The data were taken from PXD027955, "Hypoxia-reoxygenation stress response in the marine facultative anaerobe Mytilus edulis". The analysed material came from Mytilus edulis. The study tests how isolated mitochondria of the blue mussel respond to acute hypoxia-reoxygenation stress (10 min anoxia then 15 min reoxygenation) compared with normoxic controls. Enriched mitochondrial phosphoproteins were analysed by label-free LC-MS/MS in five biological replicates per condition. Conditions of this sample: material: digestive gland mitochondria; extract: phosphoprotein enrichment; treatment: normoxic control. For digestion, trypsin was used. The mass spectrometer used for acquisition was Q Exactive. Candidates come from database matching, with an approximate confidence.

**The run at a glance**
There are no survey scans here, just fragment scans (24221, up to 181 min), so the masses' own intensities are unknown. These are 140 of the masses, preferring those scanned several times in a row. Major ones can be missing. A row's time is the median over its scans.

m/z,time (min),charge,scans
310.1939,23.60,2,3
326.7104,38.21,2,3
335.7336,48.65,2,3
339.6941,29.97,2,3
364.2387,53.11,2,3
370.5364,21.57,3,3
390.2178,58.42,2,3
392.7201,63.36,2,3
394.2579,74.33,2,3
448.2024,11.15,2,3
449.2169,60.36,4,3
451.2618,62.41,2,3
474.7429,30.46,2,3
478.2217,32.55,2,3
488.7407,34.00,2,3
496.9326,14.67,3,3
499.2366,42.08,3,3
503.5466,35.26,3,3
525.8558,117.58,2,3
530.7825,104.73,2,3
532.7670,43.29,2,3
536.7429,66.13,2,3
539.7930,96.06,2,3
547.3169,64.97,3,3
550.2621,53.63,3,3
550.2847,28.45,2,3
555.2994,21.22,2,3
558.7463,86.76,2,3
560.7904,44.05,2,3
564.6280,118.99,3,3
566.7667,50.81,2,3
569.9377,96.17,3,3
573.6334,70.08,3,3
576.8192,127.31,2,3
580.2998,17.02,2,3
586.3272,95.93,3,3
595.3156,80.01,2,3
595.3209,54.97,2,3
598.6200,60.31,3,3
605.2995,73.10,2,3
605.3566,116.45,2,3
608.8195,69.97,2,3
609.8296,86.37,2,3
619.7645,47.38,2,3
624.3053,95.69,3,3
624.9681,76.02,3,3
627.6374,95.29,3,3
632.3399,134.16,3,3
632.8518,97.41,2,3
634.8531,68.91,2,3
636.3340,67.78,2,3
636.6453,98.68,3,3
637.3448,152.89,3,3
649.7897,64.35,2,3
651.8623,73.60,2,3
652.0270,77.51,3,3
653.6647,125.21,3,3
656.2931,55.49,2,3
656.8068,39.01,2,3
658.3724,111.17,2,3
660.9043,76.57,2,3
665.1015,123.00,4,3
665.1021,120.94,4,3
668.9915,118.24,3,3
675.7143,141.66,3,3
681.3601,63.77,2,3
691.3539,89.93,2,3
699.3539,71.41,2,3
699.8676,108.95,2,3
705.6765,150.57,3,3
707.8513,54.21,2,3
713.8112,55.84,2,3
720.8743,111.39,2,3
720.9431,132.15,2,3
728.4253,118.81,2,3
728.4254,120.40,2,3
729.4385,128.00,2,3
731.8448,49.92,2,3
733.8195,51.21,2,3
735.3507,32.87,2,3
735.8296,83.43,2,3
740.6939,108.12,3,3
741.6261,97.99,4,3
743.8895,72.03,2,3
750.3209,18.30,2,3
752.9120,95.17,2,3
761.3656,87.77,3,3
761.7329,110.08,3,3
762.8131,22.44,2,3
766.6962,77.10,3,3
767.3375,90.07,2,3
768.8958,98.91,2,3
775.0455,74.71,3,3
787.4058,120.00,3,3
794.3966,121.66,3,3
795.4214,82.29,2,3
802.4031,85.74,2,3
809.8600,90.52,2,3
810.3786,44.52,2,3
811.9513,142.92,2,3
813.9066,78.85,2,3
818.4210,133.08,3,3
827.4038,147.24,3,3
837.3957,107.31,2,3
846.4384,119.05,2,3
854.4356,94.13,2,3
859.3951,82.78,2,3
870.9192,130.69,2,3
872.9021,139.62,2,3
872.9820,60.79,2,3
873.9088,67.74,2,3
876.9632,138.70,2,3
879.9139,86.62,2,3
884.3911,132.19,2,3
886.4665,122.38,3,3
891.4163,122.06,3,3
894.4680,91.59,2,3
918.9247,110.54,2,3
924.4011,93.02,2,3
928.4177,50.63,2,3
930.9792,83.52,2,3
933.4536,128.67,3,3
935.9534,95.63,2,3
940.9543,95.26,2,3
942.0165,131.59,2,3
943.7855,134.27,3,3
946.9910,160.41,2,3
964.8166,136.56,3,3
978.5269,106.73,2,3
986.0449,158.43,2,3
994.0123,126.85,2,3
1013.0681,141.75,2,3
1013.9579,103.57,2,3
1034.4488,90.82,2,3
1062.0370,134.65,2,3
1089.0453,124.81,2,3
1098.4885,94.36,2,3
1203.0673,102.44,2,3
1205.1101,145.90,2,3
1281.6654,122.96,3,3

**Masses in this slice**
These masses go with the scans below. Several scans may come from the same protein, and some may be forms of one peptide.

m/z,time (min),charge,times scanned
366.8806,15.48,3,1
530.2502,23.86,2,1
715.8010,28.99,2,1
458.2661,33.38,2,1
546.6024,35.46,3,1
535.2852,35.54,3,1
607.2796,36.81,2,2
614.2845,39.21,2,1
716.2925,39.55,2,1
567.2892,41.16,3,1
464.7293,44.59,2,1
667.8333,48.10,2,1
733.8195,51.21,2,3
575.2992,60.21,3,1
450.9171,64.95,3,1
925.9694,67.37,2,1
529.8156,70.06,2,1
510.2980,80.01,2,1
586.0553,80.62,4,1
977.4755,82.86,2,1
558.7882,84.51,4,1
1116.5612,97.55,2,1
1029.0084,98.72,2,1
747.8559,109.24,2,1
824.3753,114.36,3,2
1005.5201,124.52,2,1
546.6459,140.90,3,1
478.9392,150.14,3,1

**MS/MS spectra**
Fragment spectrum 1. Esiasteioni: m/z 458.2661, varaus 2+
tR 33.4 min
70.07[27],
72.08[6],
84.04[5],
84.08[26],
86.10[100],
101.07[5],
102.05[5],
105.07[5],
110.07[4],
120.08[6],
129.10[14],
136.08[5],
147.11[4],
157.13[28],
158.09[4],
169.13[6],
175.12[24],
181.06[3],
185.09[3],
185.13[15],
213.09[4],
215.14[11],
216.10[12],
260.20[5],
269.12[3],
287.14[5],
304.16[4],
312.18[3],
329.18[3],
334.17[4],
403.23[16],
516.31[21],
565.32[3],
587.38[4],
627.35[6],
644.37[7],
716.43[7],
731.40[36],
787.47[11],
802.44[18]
Annotated peaks:
* 175.12 = y(1) +R
* 304.16 = y(2) +E
* 403.23 = y(3) +V
* 516.31 = y(4) +I
* 644.37 = y(5) +Q
* 731.40 = y(6) +S
* 802.44 = y(7) +A
* 185.13 = b(2) +LA
* 158.09 = y(1)-NH3
* 287.14 = y(2)-NH3
* 627.35 = y(5)-NH3
* 157.13 = a(2)
* 216.10 = int(SQ)
* 329.18 = int(SQI)
* 72.08 = Imm-V
* 84.04 = Imm-E-H2O
* 86.10 = Imm-L/I
* 101.07 = Imm-Q
* 102.05 = Imm-E
Candidate: LASQIVER 0.99
Source protein: Uncharacterized protein (MEDL_5060, A0A8S3Q620)

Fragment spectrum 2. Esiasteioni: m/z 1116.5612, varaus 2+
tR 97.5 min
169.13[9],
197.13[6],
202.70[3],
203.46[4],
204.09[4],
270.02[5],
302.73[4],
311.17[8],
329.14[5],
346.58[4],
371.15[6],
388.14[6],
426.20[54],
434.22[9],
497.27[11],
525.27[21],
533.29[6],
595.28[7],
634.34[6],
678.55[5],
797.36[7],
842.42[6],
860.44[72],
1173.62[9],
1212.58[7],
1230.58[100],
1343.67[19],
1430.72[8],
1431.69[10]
Annotated peaks:
* 434.22 = y(4)
* 533.29 = y(5) +V
* 634.34 = y(6) +T
* 860.44 = y(8) +PE
* 1230.58 = y(12)
* 1343.67 = y(13) +I
* 842.42 = y(8)-H2O
* 1212.58 = y(12)-H2O
* 169.13 = int(PV-CO)
* 197.13 = int(PV)
* 311.17 = int(PVN)
* 329.14 = int(VND)
* 371.15 = int(PTGD)
* 426.20 = int(PVND)
* 525.27 = int(PVNDV)
Candidate: YLPVNDVSIPTGDPETVEGTK via the M+1 peak 0.90
Source protein: Aldose 1-epimerase (MEDL_41060, A0A8S3TBW4)

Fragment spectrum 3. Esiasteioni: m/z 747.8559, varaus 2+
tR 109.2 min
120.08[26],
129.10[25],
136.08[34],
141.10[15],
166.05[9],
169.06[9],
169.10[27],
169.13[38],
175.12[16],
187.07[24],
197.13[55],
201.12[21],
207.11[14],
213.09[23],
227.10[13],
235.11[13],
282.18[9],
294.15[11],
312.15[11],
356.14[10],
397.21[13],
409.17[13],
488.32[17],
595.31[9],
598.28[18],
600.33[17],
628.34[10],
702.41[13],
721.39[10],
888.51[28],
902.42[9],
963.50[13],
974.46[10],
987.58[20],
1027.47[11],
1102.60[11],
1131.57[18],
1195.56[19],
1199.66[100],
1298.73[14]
Annotated peaks:
* 166.05 = y(1) +M(+15.99)
* 294.15 = y(2) +K
* 409.17 = y(3) +D
* 1027.47 = y(8)
* 1195.56 = y(10) +PA
* 598.28 = y(10)^2+
* 187.07 = b(2) +EG
* 397.21 = b(4) +IP
* 1131.57 = y(10)-CH4SO
* 169.06 = b(2)-H2O
* 282.18 = int(IPA)
* 136.08 = Imm-Y
Candidate: EGIPALDNYLDKM(+15.99) 0.90
Source protein: EEF2 (MEDL_35981, A0A8S3SN06)
Probable second peptide in the scan: VPVPDVSVVDLTVR, 2+, precursor 747.93. Ions: y(1) 175.12, b(2) 197.13, y(4) 488.32, y(6) 702.41, y(8) 888.51, y(9) 987.58, y(11) 1199.66, y(12) 1298.73

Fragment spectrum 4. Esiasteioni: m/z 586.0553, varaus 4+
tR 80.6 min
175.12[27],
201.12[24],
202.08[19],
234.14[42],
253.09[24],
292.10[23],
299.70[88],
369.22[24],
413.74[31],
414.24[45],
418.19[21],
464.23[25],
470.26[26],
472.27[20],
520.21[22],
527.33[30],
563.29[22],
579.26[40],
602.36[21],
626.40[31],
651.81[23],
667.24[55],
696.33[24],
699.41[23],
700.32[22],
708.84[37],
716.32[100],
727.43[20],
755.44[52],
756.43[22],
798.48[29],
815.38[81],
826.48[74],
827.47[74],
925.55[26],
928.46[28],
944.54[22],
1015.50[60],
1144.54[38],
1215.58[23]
Annotated peaks:
* 234.14 = y(2) +SK
* 464.23 = y(4) +TE
* 579.26 = y(5) +D
* 716.32 = y(6) +H
* 815.38 = y(7) +V
* 928.46 = y(8) +I
* 1015.50 = y(9) +S
* 1144.54 = y(10) +E
* 1215.58 = y(11) +A
* 651.81 = y(12)^2+ +S
* 708.84 = y(13)^2+ +N
* 414.24 = b(3) +RKE
* 527.33 = b(4) +I
* 626.40 = b(5) +V
* 755.44 = b(6) +E
* 826.48 = b(7) +A
* 413.74 = b(7)^2+
* 925.55 = b(8) +V
* 700.32 = y(13)-NH3^2+
* 369.22 = b(6)-H2O^2+
* 798.48 = a(7)
* 201.12 = int(SI)
* 202.08 = int(NS)
* 253.09 = int(HD)
* 827.47 = b(7) M+1
Candidate: RKEIVEAVNSAESIVHDTESK 0.99
Source protein: DnaK (MEDL_37204, A0A8S3T4L3)

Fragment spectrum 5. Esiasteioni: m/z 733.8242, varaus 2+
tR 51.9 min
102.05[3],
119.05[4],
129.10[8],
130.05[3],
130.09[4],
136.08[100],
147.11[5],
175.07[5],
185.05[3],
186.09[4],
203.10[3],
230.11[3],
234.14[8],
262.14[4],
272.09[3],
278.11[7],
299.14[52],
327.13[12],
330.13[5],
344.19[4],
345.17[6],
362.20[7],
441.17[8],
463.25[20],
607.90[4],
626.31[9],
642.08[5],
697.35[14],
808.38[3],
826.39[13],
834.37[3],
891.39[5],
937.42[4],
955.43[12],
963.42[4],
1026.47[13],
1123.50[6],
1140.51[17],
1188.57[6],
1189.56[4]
Annotated peaks:
* 147.11 = y(1) +K
* 234.14 = y(2) +S
* 362.20 = y(3) +Q
* 463.25 = y(4) +T
* 626.31 = y(5) +Y
* 697.35 = y(6) +A
* 826.39 = y(7) +E
* 955.43 = y(8) +E
* 1026.47 = y(9) +A
* 1140.51 = y(10) +N
* 327.13 = b(2) +YY
* 441.17 = b(3) +N
* 129.10 = y(1)-H2O
* 130.09 = y(1)-NH3
* 344.19 = y(3)-H2O
* 345.17 = y(3)-NH3
* 808.38 = y(7)-H2O
* 937.42 = y(8)-H2O
* 1123.50 = y(10)-NH3
* 299.14 = a(2)
* 186.09 = int(NA)
* 230.11 = int(TQ)
* 278.11 = int(YN)
* 330.13 = int(AEE)
* 102.05 = Imm-E
* 136.08 = Imm-Y
Candidate: YYNAEEAYTQSK 0.99
Source protein: RDH12 (MEDL_38747, A0A8S3T1H4)

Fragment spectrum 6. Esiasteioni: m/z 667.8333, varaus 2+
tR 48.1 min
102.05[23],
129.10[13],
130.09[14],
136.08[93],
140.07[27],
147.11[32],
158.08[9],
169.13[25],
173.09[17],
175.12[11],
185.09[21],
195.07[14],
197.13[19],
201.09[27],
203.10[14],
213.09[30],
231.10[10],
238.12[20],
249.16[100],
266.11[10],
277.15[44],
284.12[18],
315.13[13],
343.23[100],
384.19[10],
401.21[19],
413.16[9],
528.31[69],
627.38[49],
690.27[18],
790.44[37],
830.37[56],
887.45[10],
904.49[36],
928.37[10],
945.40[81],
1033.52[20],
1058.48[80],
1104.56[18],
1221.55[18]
Annotated peaks:
* 147.11 = y(1) +K
* 343.23 = y(3) +PV
* 528.31 = y(5) +GQ
* 627.38 = y(6) +V
* 790.44 = y(7) +Y
* 904.49 = y(8) +N
* 1033.52 = y(9) +E
* 1104.56 = y(10) +A
* 231.10 = b(2) +ET
* 129.10 = y(1)-H2O
* 130.09 = y(1)-NH3
* 887.45 = y(8)-NH3
* 213.09 = b(2)-H2O
* 284.12 = b(3)-H2O
* 413.16 = b(4)-H2O
* 690.27 = b(6)-H2O
* 102.05 = a(1)
* 203.10 = a(2)
* 169.13 = int(PV-CO)
* 173.09 = int(TA)
* 197.13 = int(PV)
* 201.09 = int(AE)
* 315.13 = int(AEN)
* 136.08 = Imm-Y
Candidate: ETAENYVGQPVK 0.99
Source protein: DnaK (MEDL_37204, A0A8S3T4L3)

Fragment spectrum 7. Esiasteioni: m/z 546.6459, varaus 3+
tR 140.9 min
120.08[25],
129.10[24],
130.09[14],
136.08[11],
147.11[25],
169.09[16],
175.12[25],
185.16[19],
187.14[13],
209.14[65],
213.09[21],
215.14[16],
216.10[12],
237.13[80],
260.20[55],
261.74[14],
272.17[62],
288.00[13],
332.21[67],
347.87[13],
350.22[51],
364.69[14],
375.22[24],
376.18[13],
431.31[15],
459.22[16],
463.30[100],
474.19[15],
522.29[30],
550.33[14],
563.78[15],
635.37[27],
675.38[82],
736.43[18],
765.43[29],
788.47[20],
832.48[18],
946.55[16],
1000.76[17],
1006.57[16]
Annotated peaks:
* 147.11 = y(1) +K
* 260.20 = y(2) +L
* 375.22 = y(3) +D
* 522.29 = y(4) +F
* 635.37 = y(5) +L
* 736.43 = y(6) +T
* 237.13 = b(2) +HV
* 350.22 = b(3) +L
* 463.30 = b(4) +L
* 675.38 = b(6) +PD
* 788.47 = b(7) +L
* 129.10 = y(1)-H2O
* 130.09 = y(1)-NH3
* 332.21 = b(3)-H2O
* 209.14 = a(2)
* 187.14 = int(TL-CO)
* 213.09 = int(PD)
* 215.14 = int(TL)
* 216.10 = int(NT)
* 376.18 = int(LFD)
* 120.08 = Imm-F
Candidate: HVLLPDLNTLFDLK 0.99
Source protein: PPM1E (MEDL_40668, A0A8S3T1Q7)

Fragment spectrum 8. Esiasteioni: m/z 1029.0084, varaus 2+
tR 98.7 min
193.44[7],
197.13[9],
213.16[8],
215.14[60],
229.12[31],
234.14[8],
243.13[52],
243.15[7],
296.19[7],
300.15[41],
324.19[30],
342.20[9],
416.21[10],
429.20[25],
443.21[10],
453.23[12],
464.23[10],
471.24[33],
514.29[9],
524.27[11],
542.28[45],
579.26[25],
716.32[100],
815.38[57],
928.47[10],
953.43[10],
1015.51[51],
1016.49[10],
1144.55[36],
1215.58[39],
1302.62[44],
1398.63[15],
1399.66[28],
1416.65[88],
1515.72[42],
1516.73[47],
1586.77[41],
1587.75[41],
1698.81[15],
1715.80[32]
Compared with scan 4, this peptide measures about 284.19 Da lighter. Shared peaks include scan 4's y(4), y(5), y(6), y(7), y(8), y(9), y(10) and y(11). Moved by the same mass: scan 4's b(4) to 243.13 (b(2) here), b(5) to 342.20 (b(3) here), b(6) to 471.24 (b(4) here), b(7) to 542.28 (b(5) here).
Annotated peaks:
* 234.14 = y(2) +SK
* 464.23 = y(4) +TE
* 579.26 = y(5) +D
* 716.32 = y(6) +H
* 815.38 = y(7) +V
* 928.47 = y(8) +I
* 1015.51 = y(9) +S
* 1144.55 = y(10) +E
* 1215.58 = y(11) +A
* 1302.62 = y(12) +S
* 1416.65 = y(13) +N
* 1515.72 = y(14) +V
* 1586.77 = y(15) +A
* 1715.80 = y(16) +E
* 243.13 = b(2) +EI
* 342.20 = b(3) +V
* 471.24 = b(4) +E
* 542.28 = b(5) +A
* 1398.63 = y(13)-H2O
* 324.19 = b(3)-H2O
* 453.23 = b(4)-H2O
* 524.27 = b(5)-H2O
* 215.14 = a(2)
* 514.29 = a(5)
* 213.16 = int(IV)
* 229.12 = int(VE)
* 300.15 = int(VEA)
* 1516.73 = y(14) M+1
Candidate: EIVEAVNSAESIVHDTESK 0.99
Source protein: DnaK (MEDL_37204, A0A8S3T4L3)

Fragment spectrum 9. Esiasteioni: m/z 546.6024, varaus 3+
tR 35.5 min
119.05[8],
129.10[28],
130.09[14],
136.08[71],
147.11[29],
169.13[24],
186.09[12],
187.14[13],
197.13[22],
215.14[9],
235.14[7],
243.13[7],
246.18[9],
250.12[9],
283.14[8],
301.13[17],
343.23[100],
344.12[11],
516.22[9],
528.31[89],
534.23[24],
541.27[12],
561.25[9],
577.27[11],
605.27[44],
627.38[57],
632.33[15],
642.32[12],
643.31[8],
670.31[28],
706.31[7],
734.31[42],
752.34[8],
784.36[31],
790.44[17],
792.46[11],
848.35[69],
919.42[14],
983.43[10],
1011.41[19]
Relative to scan 6, the neutral mass is about 303.13 Da heavier. Shared peaks include that scan's y(1), y(3), y(5), y(6) and y(7). Moved by the same mass: that scan's b(2) to 534.23 (b(4) here).
Annotated peaks:
* 147.11 = y(1) +K
* 246.18 = y(2) +V
* 343.23 = y(3) +P
* 528.31 = y(5) +GQ
* 627.38 = y(6) +V
* 790.44 = y(7) +Y
* 534.23 = b(4)
* 605.27 = b(5) +A
* 734.31 = b(6) +E
* 848.35 = b(7) +N
* 1011.41 = b(8) +Y
* 129.10 = y(1)-H2O
* 130.09 = y(1)-NH3
* 516.22 = b(4)-H2O
* 541.27 = b(5)-CH4SO
* 670.31 = b(6)-CH4SO
* 784.36 = b(7)-CH4SO
* 577.27 = a(5)
* 706.31 = a(6)
* 983.43 = a(8)
* 169.13 = int(PV-CO)
* 186.09 = int(GQ)
* 197.13 = int(PV)
* 283.14 = int(GQP)
* 136.08 = Imm-Y
Candidate: M(+15.99)RETAENYVGQPVK 0.99
Source protein: DnaK (MEDL_37204, A0A8S3T4L3)

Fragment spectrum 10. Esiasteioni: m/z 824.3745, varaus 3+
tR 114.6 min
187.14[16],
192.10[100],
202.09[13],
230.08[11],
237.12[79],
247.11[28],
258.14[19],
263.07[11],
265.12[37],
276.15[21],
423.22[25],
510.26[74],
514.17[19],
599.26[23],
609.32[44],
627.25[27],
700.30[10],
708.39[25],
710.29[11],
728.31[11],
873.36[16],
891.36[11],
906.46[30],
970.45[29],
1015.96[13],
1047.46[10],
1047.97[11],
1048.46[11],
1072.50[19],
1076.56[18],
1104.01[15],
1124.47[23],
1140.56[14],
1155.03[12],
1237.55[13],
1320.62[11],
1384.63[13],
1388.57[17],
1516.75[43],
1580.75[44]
Annotated peaks:
* 276.15 = y(2) +EK
* 423.22 = y(3) +F
* 510.26 = y(4) +S
* 609.32 = y(5) +V
* 708.39 = y(6) +V
* 970.45 = y(8) +M(+15.99)D
* 1140.56 = y(10) +GI
* 1384.63 = y(12) +ED
* 1580.75 = y(14) +PV
* 1047.46 = y(18)^2+
* 1104.01 = y(19)^2+ +I
* 265.12 = b(2) +YT
* 891.36 = b(7)
* 1388.57 = b(12)
* 258.14 = y(2)-H2O
* 906.46 = y(8)-CH4SO
* 1076.56 = y(10)-CH4SO
* 1516.75 = y(14)-CH4SO
* 247.11 = b(2)-H2O
* 873.36 = b(7)-H2O
* 237.12 = a(2)
* 263.07 = int(M(+15.99)D)
* 514.17 = int(DC(+57.02)TH)
Candidate: YTIDC(+57.02)THPVEDGIM(+15.99)DVVSFEK 0.99
Source protein: Large ribosomal subunit protein eL22 (MEDL_2875, A0A8S3PTP6)

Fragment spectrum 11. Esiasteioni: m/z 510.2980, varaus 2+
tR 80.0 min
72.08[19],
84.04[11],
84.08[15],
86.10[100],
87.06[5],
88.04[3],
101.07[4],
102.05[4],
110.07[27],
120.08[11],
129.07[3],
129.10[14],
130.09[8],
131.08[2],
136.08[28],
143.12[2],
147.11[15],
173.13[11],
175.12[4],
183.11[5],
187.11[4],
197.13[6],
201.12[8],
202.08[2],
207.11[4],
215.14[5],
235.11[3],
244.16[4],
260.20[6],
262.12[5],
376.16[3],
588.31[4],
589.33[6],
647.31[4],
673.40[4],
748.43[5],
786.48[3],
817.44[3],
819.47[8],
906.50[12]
Annotated peaks:
* 147.11 = y(1) +K
* 260.20 = y(2) +L
* 244.16 = y(4)^2+ +NI
* 748.43 = y(6) +NF
* 819.47 = y(7) +A
* 906.50 = y(8) +S
* 201.12 = b(2) +IS
* 647.31 = b(6)
* 129.10 = y(1)-H2O
* 130.09 = y(1)-NH3
* 183.11 = b(2)-H2O
* 173.13 = a(2)
* 262.12 = int(NF)
* 376.16 = int(NFN)
* 84.08 = Imm-K-NH3
* 86.10 = Imm-L/I
* 87.06 = Imm-N
* 120.08 = Imm-F
Candidate: ISANFNILK 0.99
Source protein: SLC44A2_4_5 (MEDL_48763, A0A8S3U6C4)

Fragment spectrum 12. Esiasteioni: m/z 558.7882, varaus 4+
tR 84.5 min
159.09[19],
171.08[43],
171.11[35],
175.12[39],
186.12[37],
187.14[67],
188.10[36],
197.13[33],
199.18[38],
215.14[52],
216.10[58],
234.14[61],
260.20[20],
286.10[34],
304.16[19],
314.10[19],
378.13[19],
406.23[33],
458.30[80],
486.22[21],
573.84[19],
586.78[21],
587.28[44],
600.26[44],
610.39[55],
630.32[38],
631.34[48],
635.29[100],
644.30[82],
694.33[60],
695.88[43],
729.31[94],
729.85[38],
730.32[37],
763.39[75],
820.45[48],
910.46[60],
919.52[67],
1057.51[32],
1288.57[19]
Annotated peaks: -
Candidate: no confident match

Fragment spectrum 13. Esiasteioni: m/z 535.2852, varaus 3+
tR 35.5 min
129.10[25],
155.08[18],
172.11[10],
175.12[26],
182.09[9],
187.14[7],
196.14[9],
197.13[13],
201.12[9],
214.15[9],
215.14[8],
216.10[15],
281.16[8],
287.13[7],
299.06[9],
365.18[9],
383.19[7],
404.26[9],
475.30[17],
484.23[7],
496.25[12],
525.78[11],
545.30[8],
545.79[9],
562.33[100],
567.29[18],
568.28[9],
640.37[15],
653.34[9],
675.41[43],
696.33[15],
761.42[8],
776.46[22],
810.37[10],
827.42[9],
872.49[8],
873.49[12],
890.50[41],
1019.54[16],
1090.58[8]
Annotated peaks:
* 175.12 = y(1) +R
* 404.26 = y(3) +TK
* 475.30 = y(4) +A
* 562.33 = y(5) +S
* 675.41 = y(6) +L
* 776.46 = y(7) +T
* 890.50 = y(8) +N
* 1019.54 = y(9) +E
* 1090.58 = y(10) +A
* 545.79 = y(10)^2+
* 653.34 = y(12)^2+ +TN
* 545.30 = y(5)-NH3
* 872.49 = y(8)-H2O
* 182.09 = b(2)-H2O
* 281.16 = b(3)-H2O
* 383.19 = b(4)-NH3
* 496.25 = b(5)-H2O
* 567.29 = b(6)-H2O
* 568.28 = b(6)-NH3
* 696.33 = b(7)-H2O
* 810.37 = b(8)-H2O
* 172.11 = a(2)
* 187.14 = int(TL-CO)
* 197.13 = int(TL-H2O)
* 201.12 = int(VT)
* 215.14 = int(TL)
* 216.10 = int(TN)
* 287.13 = int(TNA)
Candidate: QAVTNAENTLSATKR 0.99
Source protein: DnaK (MEDL_37204, A0A8S3T4L3)

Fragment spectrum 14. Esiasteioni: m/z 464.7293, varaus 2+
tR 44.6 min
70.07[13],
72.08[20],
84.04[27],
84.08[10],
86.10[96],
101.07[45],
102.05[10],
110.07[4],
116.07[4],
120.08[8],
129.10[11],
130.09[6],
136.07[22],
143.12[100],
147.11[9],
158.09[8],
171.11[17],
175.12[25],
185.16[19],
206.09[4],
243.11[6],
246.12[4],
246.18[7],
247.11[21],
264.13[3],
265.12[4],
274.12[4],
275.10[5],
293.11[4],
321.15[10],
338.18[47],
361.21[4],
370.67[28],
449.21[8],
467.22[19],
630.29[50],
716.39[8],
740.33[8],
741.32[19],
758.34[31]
Annotated peaks:
* 175.12 = y(1) +R
* 338.18 = y(2) +Y
* 467.22 = y(3) +E
* 630.29 = y(4) +Y
* 758.34 = y(5) +Q
* 171.11 = b(2) +GL
* 158.09 = y(1)-NH3
* 321.15 = y(2)-NH3
* 449.21 = y(3)-H2O
* 740.33 = y(5)-H2O
* 741.32 = y(5)-NH3
* 370.67 = y(5)-H2O^2+
* 143.12 = a(2)
* 265.12 = int(YE-CO)
* 275.10 = int(YE-H2O)
* 293.11 = int(YE)
* 84.04 = Imm-E-H2O
* 86.10 = Imm-L/I
* 101.07 = Imm-Q
* 102.05 = Imm-E
* 136.07 = Imm-Y
Candidate: GLQYEYR 0.99
Source protein: Hydroxysteroid dehydrogenase-like protein 1,Very-long-chain 3-oxoacyl-CoA reductase,Very-long-chain 3-oxoacyl-CoA reductase-B,Inactive hydroxysteroid dehydrogenase-like protein 1 (MEDL_39692, A0A8S3T7W0)

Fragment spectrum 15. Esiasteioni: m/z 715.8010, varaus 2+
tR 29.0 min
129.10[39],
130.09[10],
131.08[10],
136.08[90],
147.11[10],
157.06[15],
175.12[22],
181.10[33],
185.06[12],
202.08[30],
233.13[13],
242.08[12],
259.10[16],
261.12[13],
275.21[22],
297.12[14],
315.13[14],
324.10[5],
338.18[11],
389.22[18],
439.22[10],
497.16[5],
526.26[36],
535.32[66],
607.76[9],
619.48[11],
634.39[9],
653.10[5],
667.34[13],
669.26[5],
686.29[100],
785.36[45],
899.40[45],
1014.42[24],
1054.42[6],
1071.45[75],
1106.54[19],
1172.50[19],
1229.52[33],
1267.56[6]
Annotated peaks:
* 175.12 = y(1) +R
* 338.18 = y(2) +Y
* 439.22 = y(3) +T
* 526.26 = y(4) +S
* 686.29 = y(5) +C(+57.02)
* 785.36 = y(6) +V
* 899.40 = y(7) +N
* 1014.42 = y(8) +D
* 1071.45 = y(9) +G
* 1172.50 = y(10) +T
* 1229.52 = y(11) +G
* 202.08 = b(2) +SN
* 259.10 = b(3) +G
* 669.26 = y(5)-NH3
* 1054.42 = y(9)-NH3
* 185.06 = b(2)-NH3
* 242.08 = b(3)-NH3
* 136.08 = Imm-Y
Candidate: SNGTGDNVC(+57.02)STYR 0.99
Source protein: Uncharacterized protein (MEDL_5060, A0A8S3Q620)

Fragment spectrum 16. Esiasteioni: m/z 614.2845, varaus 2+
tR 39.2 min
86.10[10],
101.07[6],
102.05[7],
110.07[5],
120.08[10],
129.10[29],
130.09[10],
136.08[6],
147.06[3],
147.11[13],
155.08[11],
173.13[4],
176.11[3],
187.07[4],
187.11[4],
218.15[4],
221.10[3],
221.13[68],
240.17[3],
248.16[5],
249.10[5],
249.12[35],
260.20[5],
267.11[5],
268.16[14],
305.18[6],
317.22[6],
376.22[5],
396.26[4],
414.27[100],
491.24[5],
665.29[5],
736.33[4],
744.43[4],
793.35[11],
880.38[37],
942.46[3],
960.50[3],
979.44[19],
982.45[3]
Annotated peaks:
* 147.11 = y(1) +K
* 218.15 = y(2) +A
* 305.18 = y(3) +S
* 376.22 = y(4) +A
* 491.24 = y(5) +D
* 665.29 = y(6) +C(+71.04)
* 736.33 = y(7) +A
* 793.35 = y(8) +G
* 880.38 = y(9) +S
* 979.44 = y(10) +V
* 249.12 = b(2) +TF
* 129.10 = y(1)-H2O
* 130.09 = y(1)-NH3
* 221.13 = a(2)
* 187.07 = int(DA)
* 187.11 = int(VS)
* 120.08 = Imm-F
Candidate: TFVSGAC(+71.04)DASAK 0.90
Source protein: Guanine nucleotide-binding protein subunit beta (MEDL_43273, A0A8S3TNI9)

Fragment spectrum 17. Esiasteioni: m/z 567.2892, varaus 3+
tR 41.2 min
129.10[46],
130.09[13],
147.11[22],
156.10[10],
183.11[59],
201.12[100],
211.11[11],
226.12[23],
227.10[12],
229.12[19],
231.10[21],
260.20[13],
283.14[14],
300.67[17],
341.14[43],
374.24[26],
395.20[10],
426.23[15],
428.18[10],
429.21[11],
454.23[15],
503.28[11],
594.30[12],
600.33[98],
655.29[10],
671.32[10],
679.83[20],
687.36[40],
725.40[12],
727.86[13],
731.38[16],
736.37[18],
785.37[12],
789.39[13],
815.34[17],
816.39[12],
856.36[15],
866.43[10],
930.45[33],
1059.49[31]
Annotated peaks:
* 147.11 = y(1) +K
* 260.20 = y(2) +I
* 374.24 = y(3) +N
* 503.28 = y(4) +E
* 600.33 = y(5) +P
* 300.67 = y(5)^2+
* 687.36 = y(6) +S
* 930.45 = y(8) +NE
* 1059.49 = y(9) +E
* 594.30 = y(10)^2+ +K
* 679.83 = y(12)^2+ +GN
* 736.37 = y(13)^2+ +L
* 229.12 = b(2) +EV
* 129.10 = y(1)-H2O
* 130.09 = y(1)-NH3
* 671.32 = y(12)-NH3^2+
* 727.86 = y(13)-NH3^2+
* 211.11 = b(2)-H2O
* 866.43 = b(8)-H2O
* 655.29 = b(12)-NH3^2+
* 201.12 = a(2)
* 227.10 = int(PE)
* 341.14 = int(PEN)
* 428.18 = int(NESP)
* 429.21 = int(GNKE)
* 454.23 = int(PENI)
Candidate: EVLGNKENESPENIK 0.99
Source protein: DnaK (MEDL_37204, A0A8S3T4L3)

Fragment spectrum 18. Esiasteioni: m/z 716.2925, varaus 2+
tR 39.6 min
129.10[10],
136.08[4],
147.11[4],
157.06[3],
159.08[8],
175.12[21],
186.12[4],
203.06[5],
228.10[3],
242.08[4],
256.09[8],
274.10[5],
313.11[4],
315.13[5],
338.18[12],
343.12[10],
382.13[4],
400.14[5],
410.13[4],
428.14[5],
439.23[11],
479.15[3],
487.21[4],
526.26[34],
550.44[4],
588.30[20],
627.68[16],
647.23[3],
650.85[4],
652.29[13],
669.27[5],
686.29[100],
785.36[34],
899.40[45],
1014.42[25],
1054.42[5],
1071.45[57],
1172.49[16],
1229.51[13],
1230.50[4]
Compared with scan 15, this peptide measures about 0.98 Da heavier. Shared peaks include that scan's y(4), y(5), y(6), y(7), y(8), y(9), y(10) and y(11). Moved by the same mass: that scan's b(2) to 203.06.
Annotated peaks:
* 175.12 = y(1) +R
* 338.18 = y(2) +Y
* 439.23 = y(3) +T
* 526.26 = y(4) +S
* 686.29 = y(5) +C(+57.02)
* 785.36 = y(6) +V
* 899.40 = y(7) +N
* 1014.42 = y(8) +D
* 1071.45 = y(9) +G
* 1172.49 = y(10) +T
* 1229.51 = y(11) +G
* 203.06 = b(2) +SN(+0.98)
* 647.23 = b(7)
* 669.27 = y(5)-NH3
* 1054.42 = y(9)-NH3
* 242.08 = b(3)-H2O
* 343.12 = b(4)-H2O
* 400.14 = b(5)-H2O
* 159.08 = int(GT)
* 256.09 = int(N(+0.98)GT-H2O)
* 274.10 = int(N(+0.98)GT)
* 136.08 = Imm-Y
Candidate: SN(+0.98)GTGDNVC(+57.02)STYR 0.98
Source protein: Uncharacterized protein (MEDL_5060, A0A8S3Q620)

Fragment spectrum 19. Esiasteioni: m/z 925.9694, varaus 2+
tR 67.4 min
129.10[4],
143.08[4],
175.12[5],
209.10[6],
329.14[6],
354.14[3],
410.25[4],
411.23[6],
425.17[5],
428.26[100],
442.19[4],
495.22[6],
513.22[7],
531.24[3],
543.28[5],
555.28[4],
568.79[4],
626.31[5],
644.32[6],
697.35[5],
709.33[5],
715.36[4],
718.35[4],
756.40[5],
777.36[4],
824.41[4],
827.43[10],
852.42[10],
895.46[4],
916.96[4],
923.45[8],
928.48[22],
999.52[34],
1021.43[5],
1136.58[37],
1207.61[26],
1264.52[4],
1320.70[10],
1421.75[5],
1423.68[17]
Annotated peaks:
* 175.12 = y(1) +R
* 428.26 = y(4) +PVG
* 543.28 = y(5) +D
* 756.40 = y(7) +NV
* 827.43 = y(8) +A
* 928.48 = y(9) +T
* 999.52 = y(10) +A
* 1136.58 = y(11) +H
* 568.79 = y(11)^2+
* 1207.61 = y(12) +A
* 1320.70 = y(13) +L
* 1421.75 = y(14) +T
* 143.08 = b(2) +AA
* 329.14 = b(4) +AD
* 531.24 = b(6) +TT
* 644.32 = b(7) +L
* 715.36 = b(8) +A
* 852.42 = b(9) +H
* 923.45 = b(10) +A
* 1423.68 = b(15)
* 410.25 = y(4)-H2O
* 411.23 = y(4)-NH3
* 513.22 = b(6)-H2O
* 626.31 = b(7)-H2O
* 697.35 = b(8)-H2O
* 895.46 = a(10)
* 916.96 = precursor-H2O^2+
* 209.10 = int(AH)
Candidate: AAADTTLAHATANVDPVGR 0.99
Source protein: Guanine nucleotide-binding protein subunit beta (MEDL_43273, A0A8S3TNI9)

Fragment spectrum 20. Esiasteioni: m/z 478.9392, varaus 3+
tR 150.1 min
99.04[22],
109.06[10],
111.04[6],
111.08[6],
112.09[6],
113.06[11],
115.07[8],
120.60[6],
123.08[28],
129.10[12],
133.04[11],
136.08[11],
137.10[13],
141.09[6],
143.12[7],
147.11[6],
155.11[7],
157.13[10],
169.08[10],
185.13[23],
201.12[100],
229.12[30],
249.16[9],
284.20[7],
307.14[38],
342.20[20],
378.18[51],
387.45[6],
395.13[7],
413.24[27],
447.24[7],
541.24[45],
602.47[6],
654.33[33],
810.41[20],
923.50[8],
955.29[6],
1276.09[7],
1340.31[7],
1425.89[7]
Annotated peaks:
* 147.11 = y(1) +K
* 307.14 = y(2) +C(+57.02)
* 378.18 = y(3) +A
* 541.24 = y(4) +Y
* 654.33 = y(5) +L
* 810.41 = y(7) +GV
* 923.50 = y(8) +I
* 229.12 = b(2) +DI
* 342.20 = b(3) +L
* 413.24 = b(4) +A
* 129.10 = y(1)-H2O
* 201.12 = a(2)
* 157.13 = int(LA-CO)
* 185.13 = int(LA)
* 284.20 = int(LAV)
* 395.13 = int(YAC(+57.02))
* 133.04 = Imm-C(cam)
* 136.08 = Imm-Y
Candidate: DILAVIGVLYAC(+57.02)K 0.99
Source protein: Hydroxysteroid dehydrogenase-like protein 1,Very-long-chain 3-oxoacyl-CoA reductase,Very-long-chain 3-oxoacyl-CoA reductase-B,Inactive hydroxysteroid dehydrogenase-like protein 1 (MEDL_39692, A0A8S3T7W0)

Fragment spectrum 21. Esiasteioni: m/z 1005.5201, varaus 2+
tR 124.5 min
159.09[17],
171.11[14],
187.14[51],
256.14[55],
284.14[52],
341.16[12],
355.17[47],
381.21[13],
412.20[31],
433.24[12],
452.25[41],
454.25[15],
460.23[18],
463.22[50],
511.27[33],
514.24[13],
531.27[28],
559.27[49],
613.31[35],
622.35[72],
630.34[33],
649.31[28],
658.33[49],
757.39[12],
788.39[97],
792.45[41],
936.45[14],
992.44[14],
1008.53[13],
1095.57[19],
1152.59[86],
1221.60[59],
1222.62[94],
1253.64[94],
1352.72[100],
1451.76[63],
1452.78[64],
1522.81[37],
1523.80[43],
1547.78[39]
Annotated peaks:
* 381.21 = y(3) +YAK
* 452.25 = y(4) +A
* 622.35 = y(6) +GL
* 792.45 = y(8) +GI
* 1008.53 = y(10) +SE
* 1095.57 = y(11) +S
* 1152.59 = y(12) +G
* 1253.64 = y(13) +T
* 1352.72 = y(14) +V
* 1451.76 = y(15) +V
* 1522.81 = y(16) +A
* 559.27 = b(5)
* 658.33 = b(6) +V
* 284.14 = b(3)-H2O
* 531.27 = a(5)
* 171.11 = int(AV)
* 341.16 = int(GPW)
* 355.17 = int(PWA)
* 412.20 = int(GPWA)
* 454.25 = int(PWAV)
* 159.09 = Imm-W
Candidate: FGPWAVVTGSSEGIGLAYAK 0.99
Source protein: Hydroxysteroid dehydrogenase-like protein 1,Very-long-chain 3-oxoacyl-CoA reductase,Very-long-chain 3-oxoacyl-CoA reductase-B,Inactive hydroxysteroid dehydrogenase-like protein 1 (MEDL_39692, A0A8S3T7W0)

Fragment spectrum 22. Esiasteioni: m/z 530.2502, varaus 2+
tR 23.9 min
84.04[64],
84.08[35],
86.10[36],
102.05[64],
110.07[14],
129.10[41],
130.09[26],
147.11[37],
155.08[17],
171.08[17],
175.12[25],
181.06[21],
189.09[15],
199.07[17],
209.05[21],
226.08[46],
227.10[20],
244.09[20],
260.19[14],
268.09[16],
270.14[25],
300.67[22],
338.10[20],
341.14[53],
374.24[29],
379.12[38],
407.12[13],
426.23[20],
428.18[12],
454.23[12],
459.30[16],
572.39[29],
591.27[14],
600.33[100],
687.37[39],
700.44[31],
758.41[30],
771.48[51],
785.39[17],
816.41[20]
Relative to scan 17, this peptide measures about 640.36 Da lighter. Shared peaks include that scan's y(1), y(2), y(3), y(5), y(5)^2+ and y(6).
Annotated peaks:
* 147.11 = y(1) +K
* 260.19 = y(2) +I
* 374.24 = y(3) +N
* 600.33 = y(5) +PE
* 300.67 = y(5)^2+
* 687.37 = y(6) +S
* 816.41 = y(7) +E
* 244.09 = b(2) +EN
* 129.10 = y(1)-H2O
* 130.09 = y(1)-NH3
* 226.08 = b(2)-H2O
* 102.05 = a(1)
* 341.14 = int(PEN)
* 428.18 = int(NESP)
* 454.23 = int(PENI)
* 84.04 = Imm-E-H2O
* 84.08 = Imm-K-NH3
* 86.10 = Imm-L/I
Candidate: ENESPENIK 0.99
Source protein: DnaK (MEDL_37204, A0A8S3T4L3)

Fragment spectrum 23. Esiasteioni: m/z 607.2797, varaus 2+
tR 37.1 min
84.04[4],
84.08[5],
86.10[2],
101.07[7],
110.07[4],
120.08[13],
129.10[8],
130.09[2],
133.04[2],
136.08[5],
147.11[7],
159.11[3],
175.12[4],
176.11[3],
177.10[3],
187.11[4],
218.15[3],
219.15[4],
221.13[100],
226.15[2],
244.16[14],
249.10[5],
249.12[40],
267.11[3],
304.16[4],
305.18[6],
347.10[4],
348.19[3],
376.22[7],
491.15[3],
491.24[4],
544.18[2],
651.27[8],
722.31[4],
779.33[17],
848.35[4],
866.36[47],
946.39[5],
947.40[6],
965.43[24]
Against scan 16, this peptide measures about 14.01 Da lighter. Shared peaks include that scan's b(2), y(1), y(2), y(3), y(4) and y(5). Moved by the same mass: that scan's y(6) to 651.27, y(7) to 722.31, y(8) to 779.33, y(9) to 866.36, y(10) to 965.43.
Annotated peaks:
* 147.11 = y(1) +K
* 218.15 = y(2) +A
* 305.18 = y(3) +S
* 376.22 = y(4) +A
* 491.24 = y(5) +D
* 651.27 = y(6) +C(+57.02)
* 722.31 = y(7) +A
* 779.33 = y(8) +G
* 866.36 = y(9) +S
* 965.43 = y(10) +V
* 249.12 = b(2) +TF
* 348.19 = b(3) +V
* 129.10 = y(1)-H2O
* 130.09 = y(1)-NH3
* 848.35 = y(9)-H2O
* 221.13 = a(2)
* 159.11 = int(VS-CO)
* 187.11 = int(VS)
* 347.10 = int(AC(+57.02)D)
* 84.08 = Imm-K-NH3
* 120.08 = Imm-F
* 133.04 = Imm-C(cam)
Candidate: TFVSGAC(+57.02)DASAK 0.99
Source protein: Guanine nucleotide-binding protein subunit beta (MEDL_43273, A0A8S3TNI9)

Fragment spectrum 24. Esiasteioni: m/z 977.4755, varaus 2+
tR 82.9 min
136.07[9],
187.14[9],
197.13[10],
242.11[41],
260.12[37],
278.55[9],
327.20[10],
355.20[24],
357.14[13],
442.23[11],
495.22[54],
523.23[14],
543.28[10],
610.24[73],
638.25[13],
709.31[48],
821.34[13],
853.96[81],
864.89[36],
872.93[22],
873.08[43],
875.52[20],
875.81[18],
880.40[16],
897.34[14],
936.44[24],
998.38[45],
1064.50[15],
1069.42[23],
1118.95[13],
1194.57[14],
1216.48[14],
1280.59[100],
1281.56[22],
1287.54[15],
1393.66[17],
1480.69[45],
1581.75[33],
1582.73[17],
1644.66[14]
Annotated peaks:
* 495.22 = y(4)
* 610.24 = y(5) +D
* 709.31 = y(6) +V
* 936.44 = y(8) +NL
* 1064.50 = y(9) +Q
* 1393.66 = y(12) +LSE
* 1480.69 = y(13) +S
* 260.12 = b(3) +TGT
* 242.11 = b(3)-H2O
* 355.20 = b(4)-H2O
* 327.20 = int(NLV)
* 442.23 = int(NLVD)
Candidate: TGTLTSLSEQNLVDC(+57.02)STK 0.99
Source protein: CTSL (MEDL_9886, A0A8S3QII9)

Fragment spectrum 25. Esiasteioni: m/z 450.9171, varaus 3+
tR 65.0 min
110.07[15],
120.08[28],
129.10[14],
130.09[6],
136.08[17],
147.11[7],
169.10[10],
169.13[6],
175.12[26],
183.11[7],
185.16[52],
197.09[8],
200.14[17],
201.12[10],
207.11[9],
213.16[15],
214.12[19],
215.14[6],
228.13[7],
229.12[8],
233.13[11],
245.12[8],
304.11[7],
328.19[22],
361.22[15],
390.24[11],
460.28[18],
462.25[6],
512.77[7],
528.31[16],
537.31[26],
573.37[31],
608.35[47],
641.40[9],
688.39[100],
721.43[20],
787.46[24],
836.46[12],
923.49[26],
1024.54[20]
Annotated peaks:
* 175.12 = y(1) +R
* 390.24 = y(3) +SK
* 537.31 = y(4) +F
* 608.35 = y(5) +A
* 721.43 = y(6) +I
* 361.22 = y(6)^2+
* 836.46 = y(7) +D
* 923.49 = y(8) +S
* 462.25 = y(8)^2+
* 1024.54 = y(9) +T
* 512.77 = y(9)^2+
* 214.12 = b(2) +VN
* 197.09 = b(2)-NH3
* 304.11 = int(TSD)
* 120.08 = Imm-F
Candidate: VNLTSDIAFSKR 0.99
Source protein: Large ribosomal subunit protein eL22 (MEDL_2875, A0A8S3PTP6)

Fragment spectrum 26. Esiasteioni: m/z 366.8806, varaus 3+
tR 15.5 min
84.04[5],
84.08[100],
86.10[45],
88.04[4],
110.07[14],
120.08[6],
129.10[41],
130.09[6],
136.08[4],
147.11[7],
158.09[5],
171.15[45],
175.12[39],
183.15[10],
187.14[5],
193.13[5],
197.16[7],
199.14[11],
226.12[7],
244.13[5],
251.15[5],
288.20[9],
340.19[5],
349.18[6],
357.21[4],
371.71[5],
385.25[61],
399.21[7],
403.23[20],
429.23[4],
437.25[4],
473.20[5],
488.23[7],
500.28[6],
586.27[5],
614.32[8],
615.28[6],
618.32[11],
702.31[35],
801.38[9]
Annotated peaks:
* 175.12 = y(1) +R
* 288.20 = y(2) +L
* 385.25 = y(3) +P
* 193.13 = y(3)^2+
* 500.28 = y(4) +D
* 614.32 = y(5) +N
* 371.71 = y(6)^2+ +K
* 429.23 = y(7)^2+ +D
* 158.09 = y(1)-NH3
* 340.19 = b(3)-NH3
* 349.18 = b(6)-NH3^2+
* 473.20 = int(DKND)
* 84.08 = Imm-K-NH3
* 86.10 = Imm-L/I
* 88.04 = Imm-D
Candidate: KIDKNDPLR 0.99
Source protein: DAB2 (MEDL_3082, A0A8S3PY17)

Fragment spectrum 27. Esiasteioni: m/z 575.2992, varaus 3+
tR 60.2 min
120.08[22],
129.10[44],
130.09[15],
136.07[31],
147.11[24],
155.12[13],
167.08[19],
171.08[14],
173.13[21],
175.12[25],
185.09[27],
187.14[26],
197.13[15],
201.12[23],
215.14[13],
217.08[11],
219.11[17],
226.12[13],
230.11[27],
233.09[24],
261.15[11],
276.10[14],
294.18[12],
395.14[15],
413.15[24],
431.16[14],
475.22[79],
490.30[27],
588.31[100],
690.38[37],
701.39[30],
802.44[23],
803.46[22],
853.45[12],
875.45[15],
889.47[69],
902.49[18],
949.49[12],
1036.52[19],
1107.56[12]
Annotated peaks:
* 147.11 = y(1) +K
* 294.18 = y(2) +F
* 197.13 = y(3)^2+ +V
* 490.30 = y(4) +P
* 949.49 = y(8)
* 1036.52 = y(9) +S
* 1107.56 = y(10) +A
* 215.14 = b(2) +IT
* 129.10 = y(1)-H2O
* 130.09 = y(1)-NH3
* 187.14 = a(2)
* 120.08 = Imm-F
Candidate: ITVSTDASSEDKPVFK 0.99
Source protein: G-protein coupled receptors family 1 profile domain-containing protein (MEDL_23405, A0A8S3RS92)

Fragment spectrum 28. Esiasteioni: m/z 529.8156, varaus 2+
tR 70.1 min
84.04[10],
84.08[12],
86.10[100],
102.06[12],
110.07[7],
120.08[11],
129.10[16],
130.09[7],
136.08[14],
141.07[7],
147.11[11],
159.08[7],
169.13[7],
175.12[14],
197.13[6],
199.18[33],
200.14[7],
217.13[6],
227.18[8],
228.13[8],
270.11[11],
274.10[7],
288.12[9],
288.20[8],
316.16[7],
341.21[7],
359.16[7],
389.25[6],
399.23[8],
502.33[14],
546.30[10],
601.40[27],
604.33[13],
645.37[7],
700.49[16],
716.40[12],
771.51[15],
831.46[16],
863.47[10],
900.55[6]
Annotated peaks:
* 175.12 = y(1) +R
* 288.20 = y(2) +L
* 389.25 = y(3) +T
* 502.33 = y(4) +L
* 601.40 = y(5) +V
* 771.51 = y(7) +AV
* 900.55 = y(8) +E
* 159.08 = b(2) +AS
* 288.12 = b(3) +E
* 359.16 = b(4) +A
* 141.07 = b(2)-H2O
* 270.11 = b(3)-H2O
* 84.04 = Imm-E-H2O
* 86.10 = Imm-L/I
* 102.06 = Imm-E
Candidate: ASEAVVLTLR 0.99
Source protein: DAB2 (MEDL_3082, A0A8S3PY17)
Probable second peptide in the scan: VPFAVIGSNR, 2+, precursor 530.30. Ions: b(2) 197.13, y(5) 546.30, y(6) 645.37, y(7) 716.40, y(8) 863.47

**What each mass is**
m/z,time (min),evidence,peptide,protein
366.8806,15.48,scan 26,KIDKNDPLR,DAB2 (A0A8S3PY17)
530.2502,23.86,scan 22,ENESPENIK,DnaK (A0A8S3T4L3)
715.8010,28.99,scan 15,SNGTGDNVC(+57.02)STYR,Uncharacterized protein (A0A8S3Q620)
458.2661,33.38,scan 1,LASQIVER,Uncharacterized protein (A0A8S3Q620)
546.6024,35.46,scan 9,M(+15.99)RETAENYVGQPVK,DnaK (A0A8S3T4L3)
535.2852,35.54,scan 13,QAVTNAENTLSATKR,DnaK (A0A8S3T4L3)
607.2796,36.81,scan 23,TFVSGAC(+57.02)DASAK,Guanine nucleotide-binding protein subunit beta (A0A8S3TNI9)
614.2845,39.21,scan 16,TFVSGAC(+71.04)DASAK,Guanine nucleotide-binding protein subunit beta (A0A8S3TNI9)
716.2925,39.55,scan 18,SN(+0.98)GTGDNVC(+57.02)STYR,Uncharacterized protein (A0A8S3Q620)
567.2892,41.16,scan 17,EVLGNKENESPENIK,DnaK (A0A8S3T4L3)
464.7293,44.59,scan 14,GLQYEYR,"Hydroxysteroid dehydrogenase-like protein 1,Very-long-chain 3-oxoacyl-CoA reductase,Very-long-chain 3-oxoacyl-CoA reductase-B,Inactive hydroxysteroid dehydrogenase-like protein 1 (A0A8S3T7W0)"
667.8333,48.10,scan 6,ETAENYVGQPVK,DnaK (A0A8S3T4L3)
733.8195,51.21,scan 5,YYNAEEAYTQSK,RDH12 (A0A8S3T1H4)
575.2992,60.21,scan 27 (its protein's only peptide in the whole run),ITVSTDASSEDKPVFK,G-protein coupled receptors family 1 profile domain-containing protein (A0A8S3RS92) (rests on one peptide)
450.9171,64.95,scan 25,VNLTSDIAFSKR,Large ribosomal subunit protein eL22 (A0A8S3PTP6)
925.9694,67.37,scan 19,AAADTTLAHATANVDPVGR,Guanine nucleotide-binding protein subunit beta (A0A8S3TNI9)
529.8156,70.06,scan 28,ASEAVVLTLR,DAB2 (A0A8S3PY17)
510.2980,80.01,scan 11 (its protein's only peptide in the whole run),ISANFNILK,SLC44A2_4_5 (A0A8S3U6C4) (rests on one peptide)
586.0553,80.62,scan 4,RKEIVEAVNSAESIVHDTESK,DnaK (A0A8S3T4L3)
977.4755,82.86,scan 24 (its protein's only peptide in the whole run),TGTLTSLSEQNLVDC(+57.02)STK,CTSL (A0A8S3QII9) (rests on one peptide)
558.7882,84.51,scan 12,not assigned,-
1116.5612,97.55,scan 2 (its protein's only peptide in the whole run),YLPVNDVSIPTGDPETVEGTK via the M+1 peak,Aldose 1-epimerase (A0A8S3TBW4) (rests on one peptide)
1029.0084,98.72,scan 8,EIVEAVNSAESIVHDTESK,DnaK (A0A8S3T4L3)
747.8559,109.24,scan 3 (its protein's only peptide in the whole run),EGIPALDNYLDKM(+15.99),EEF2 (A0A8S3SN06) (rests on one peptide)
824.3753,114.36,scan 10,YTIDC(+57.02)THPVEDGIM(+15.99)DVVSFEK,Large ribosomal subunit protein eL22 (A0A8S3PTP6)
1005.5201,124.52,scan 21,FGPWAVVTGSSEGIGLAYAK,"Hydroxysteroid dehydrogenase-like protein 1,Very-long-chain 3-oxoacyl-CoA reductase,Very-long-chain 3-oxoacyl-CoA reductase-B,Inactive hydroxysteroid dehydrogenase-like protein 1 (A0A8S3T7W0)"
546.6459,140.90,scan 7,HVLLPDLNTLFDLK,PPM1E (A0A8S3T1Q7)
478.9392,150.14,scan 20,DILAVIGVLYAC(+57.02)K,"Hydroxysteroid dehydrogenase-like protein 1,Very-long-chain 3-oxoacyl-CoA reductase,Very-long-chain 3-oxoacyl-CoA reductase-B,Inactive hydroxysteroid dehydrogenase-like protein 1 (A0A8S3T7W0)"

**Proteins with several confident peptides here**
- Scans 1, 15 and 18: 2 peptides of Uncharacterized protein (MEDL_5060, A0A8S3Q620). These scans cover residues 155-167 and 239-246 of its 482 residues.
- Scans 4, 6, 8, 9, 13, 17 and 22: 7 peptides of DnaK (MEDL_37204, A0A8S3T4L3). These scans cover residues 106-120, 172-185, 575-595 and 620-634 of its 697 residues.
- Scans 10 and 25: 2 peptides of Large ribosomal subunit protein eL22 (MEDL_2875, A0A8S3PTP6). These scans cover residues 103-123 and 151-162 of its 210 residues.
- Scans 14, 20 and 21: 3 peptides of Hydroxysteroid dehydrogenase-like protein 1,Very-long-chain 3-oxoacyl-CoA reductase,Very-long-chain 3-oxoacyl-CoA reductase-B,Inactive hydroxysteroid dehydrogenase-like protein 1 (MEDL_39692, A0A8S3T7W0). These scans cover residues 23-35, 66-85 and 269-275 of its 386 residues.
- Scans 16, 19 and 23: 2 peptides of Guanine nucleotide-binding protein subunit beta (MEDL_43273, A0A8S3TNI9). These scans cover residues 37-55 and 211-222 of its 353 residues.
- Scans 26 and 28: 2 peptides of DAB2 (MEDL_3082, A0A8S3PY17). These scans cover residues 48-56 and 166-175 of its 864 residues.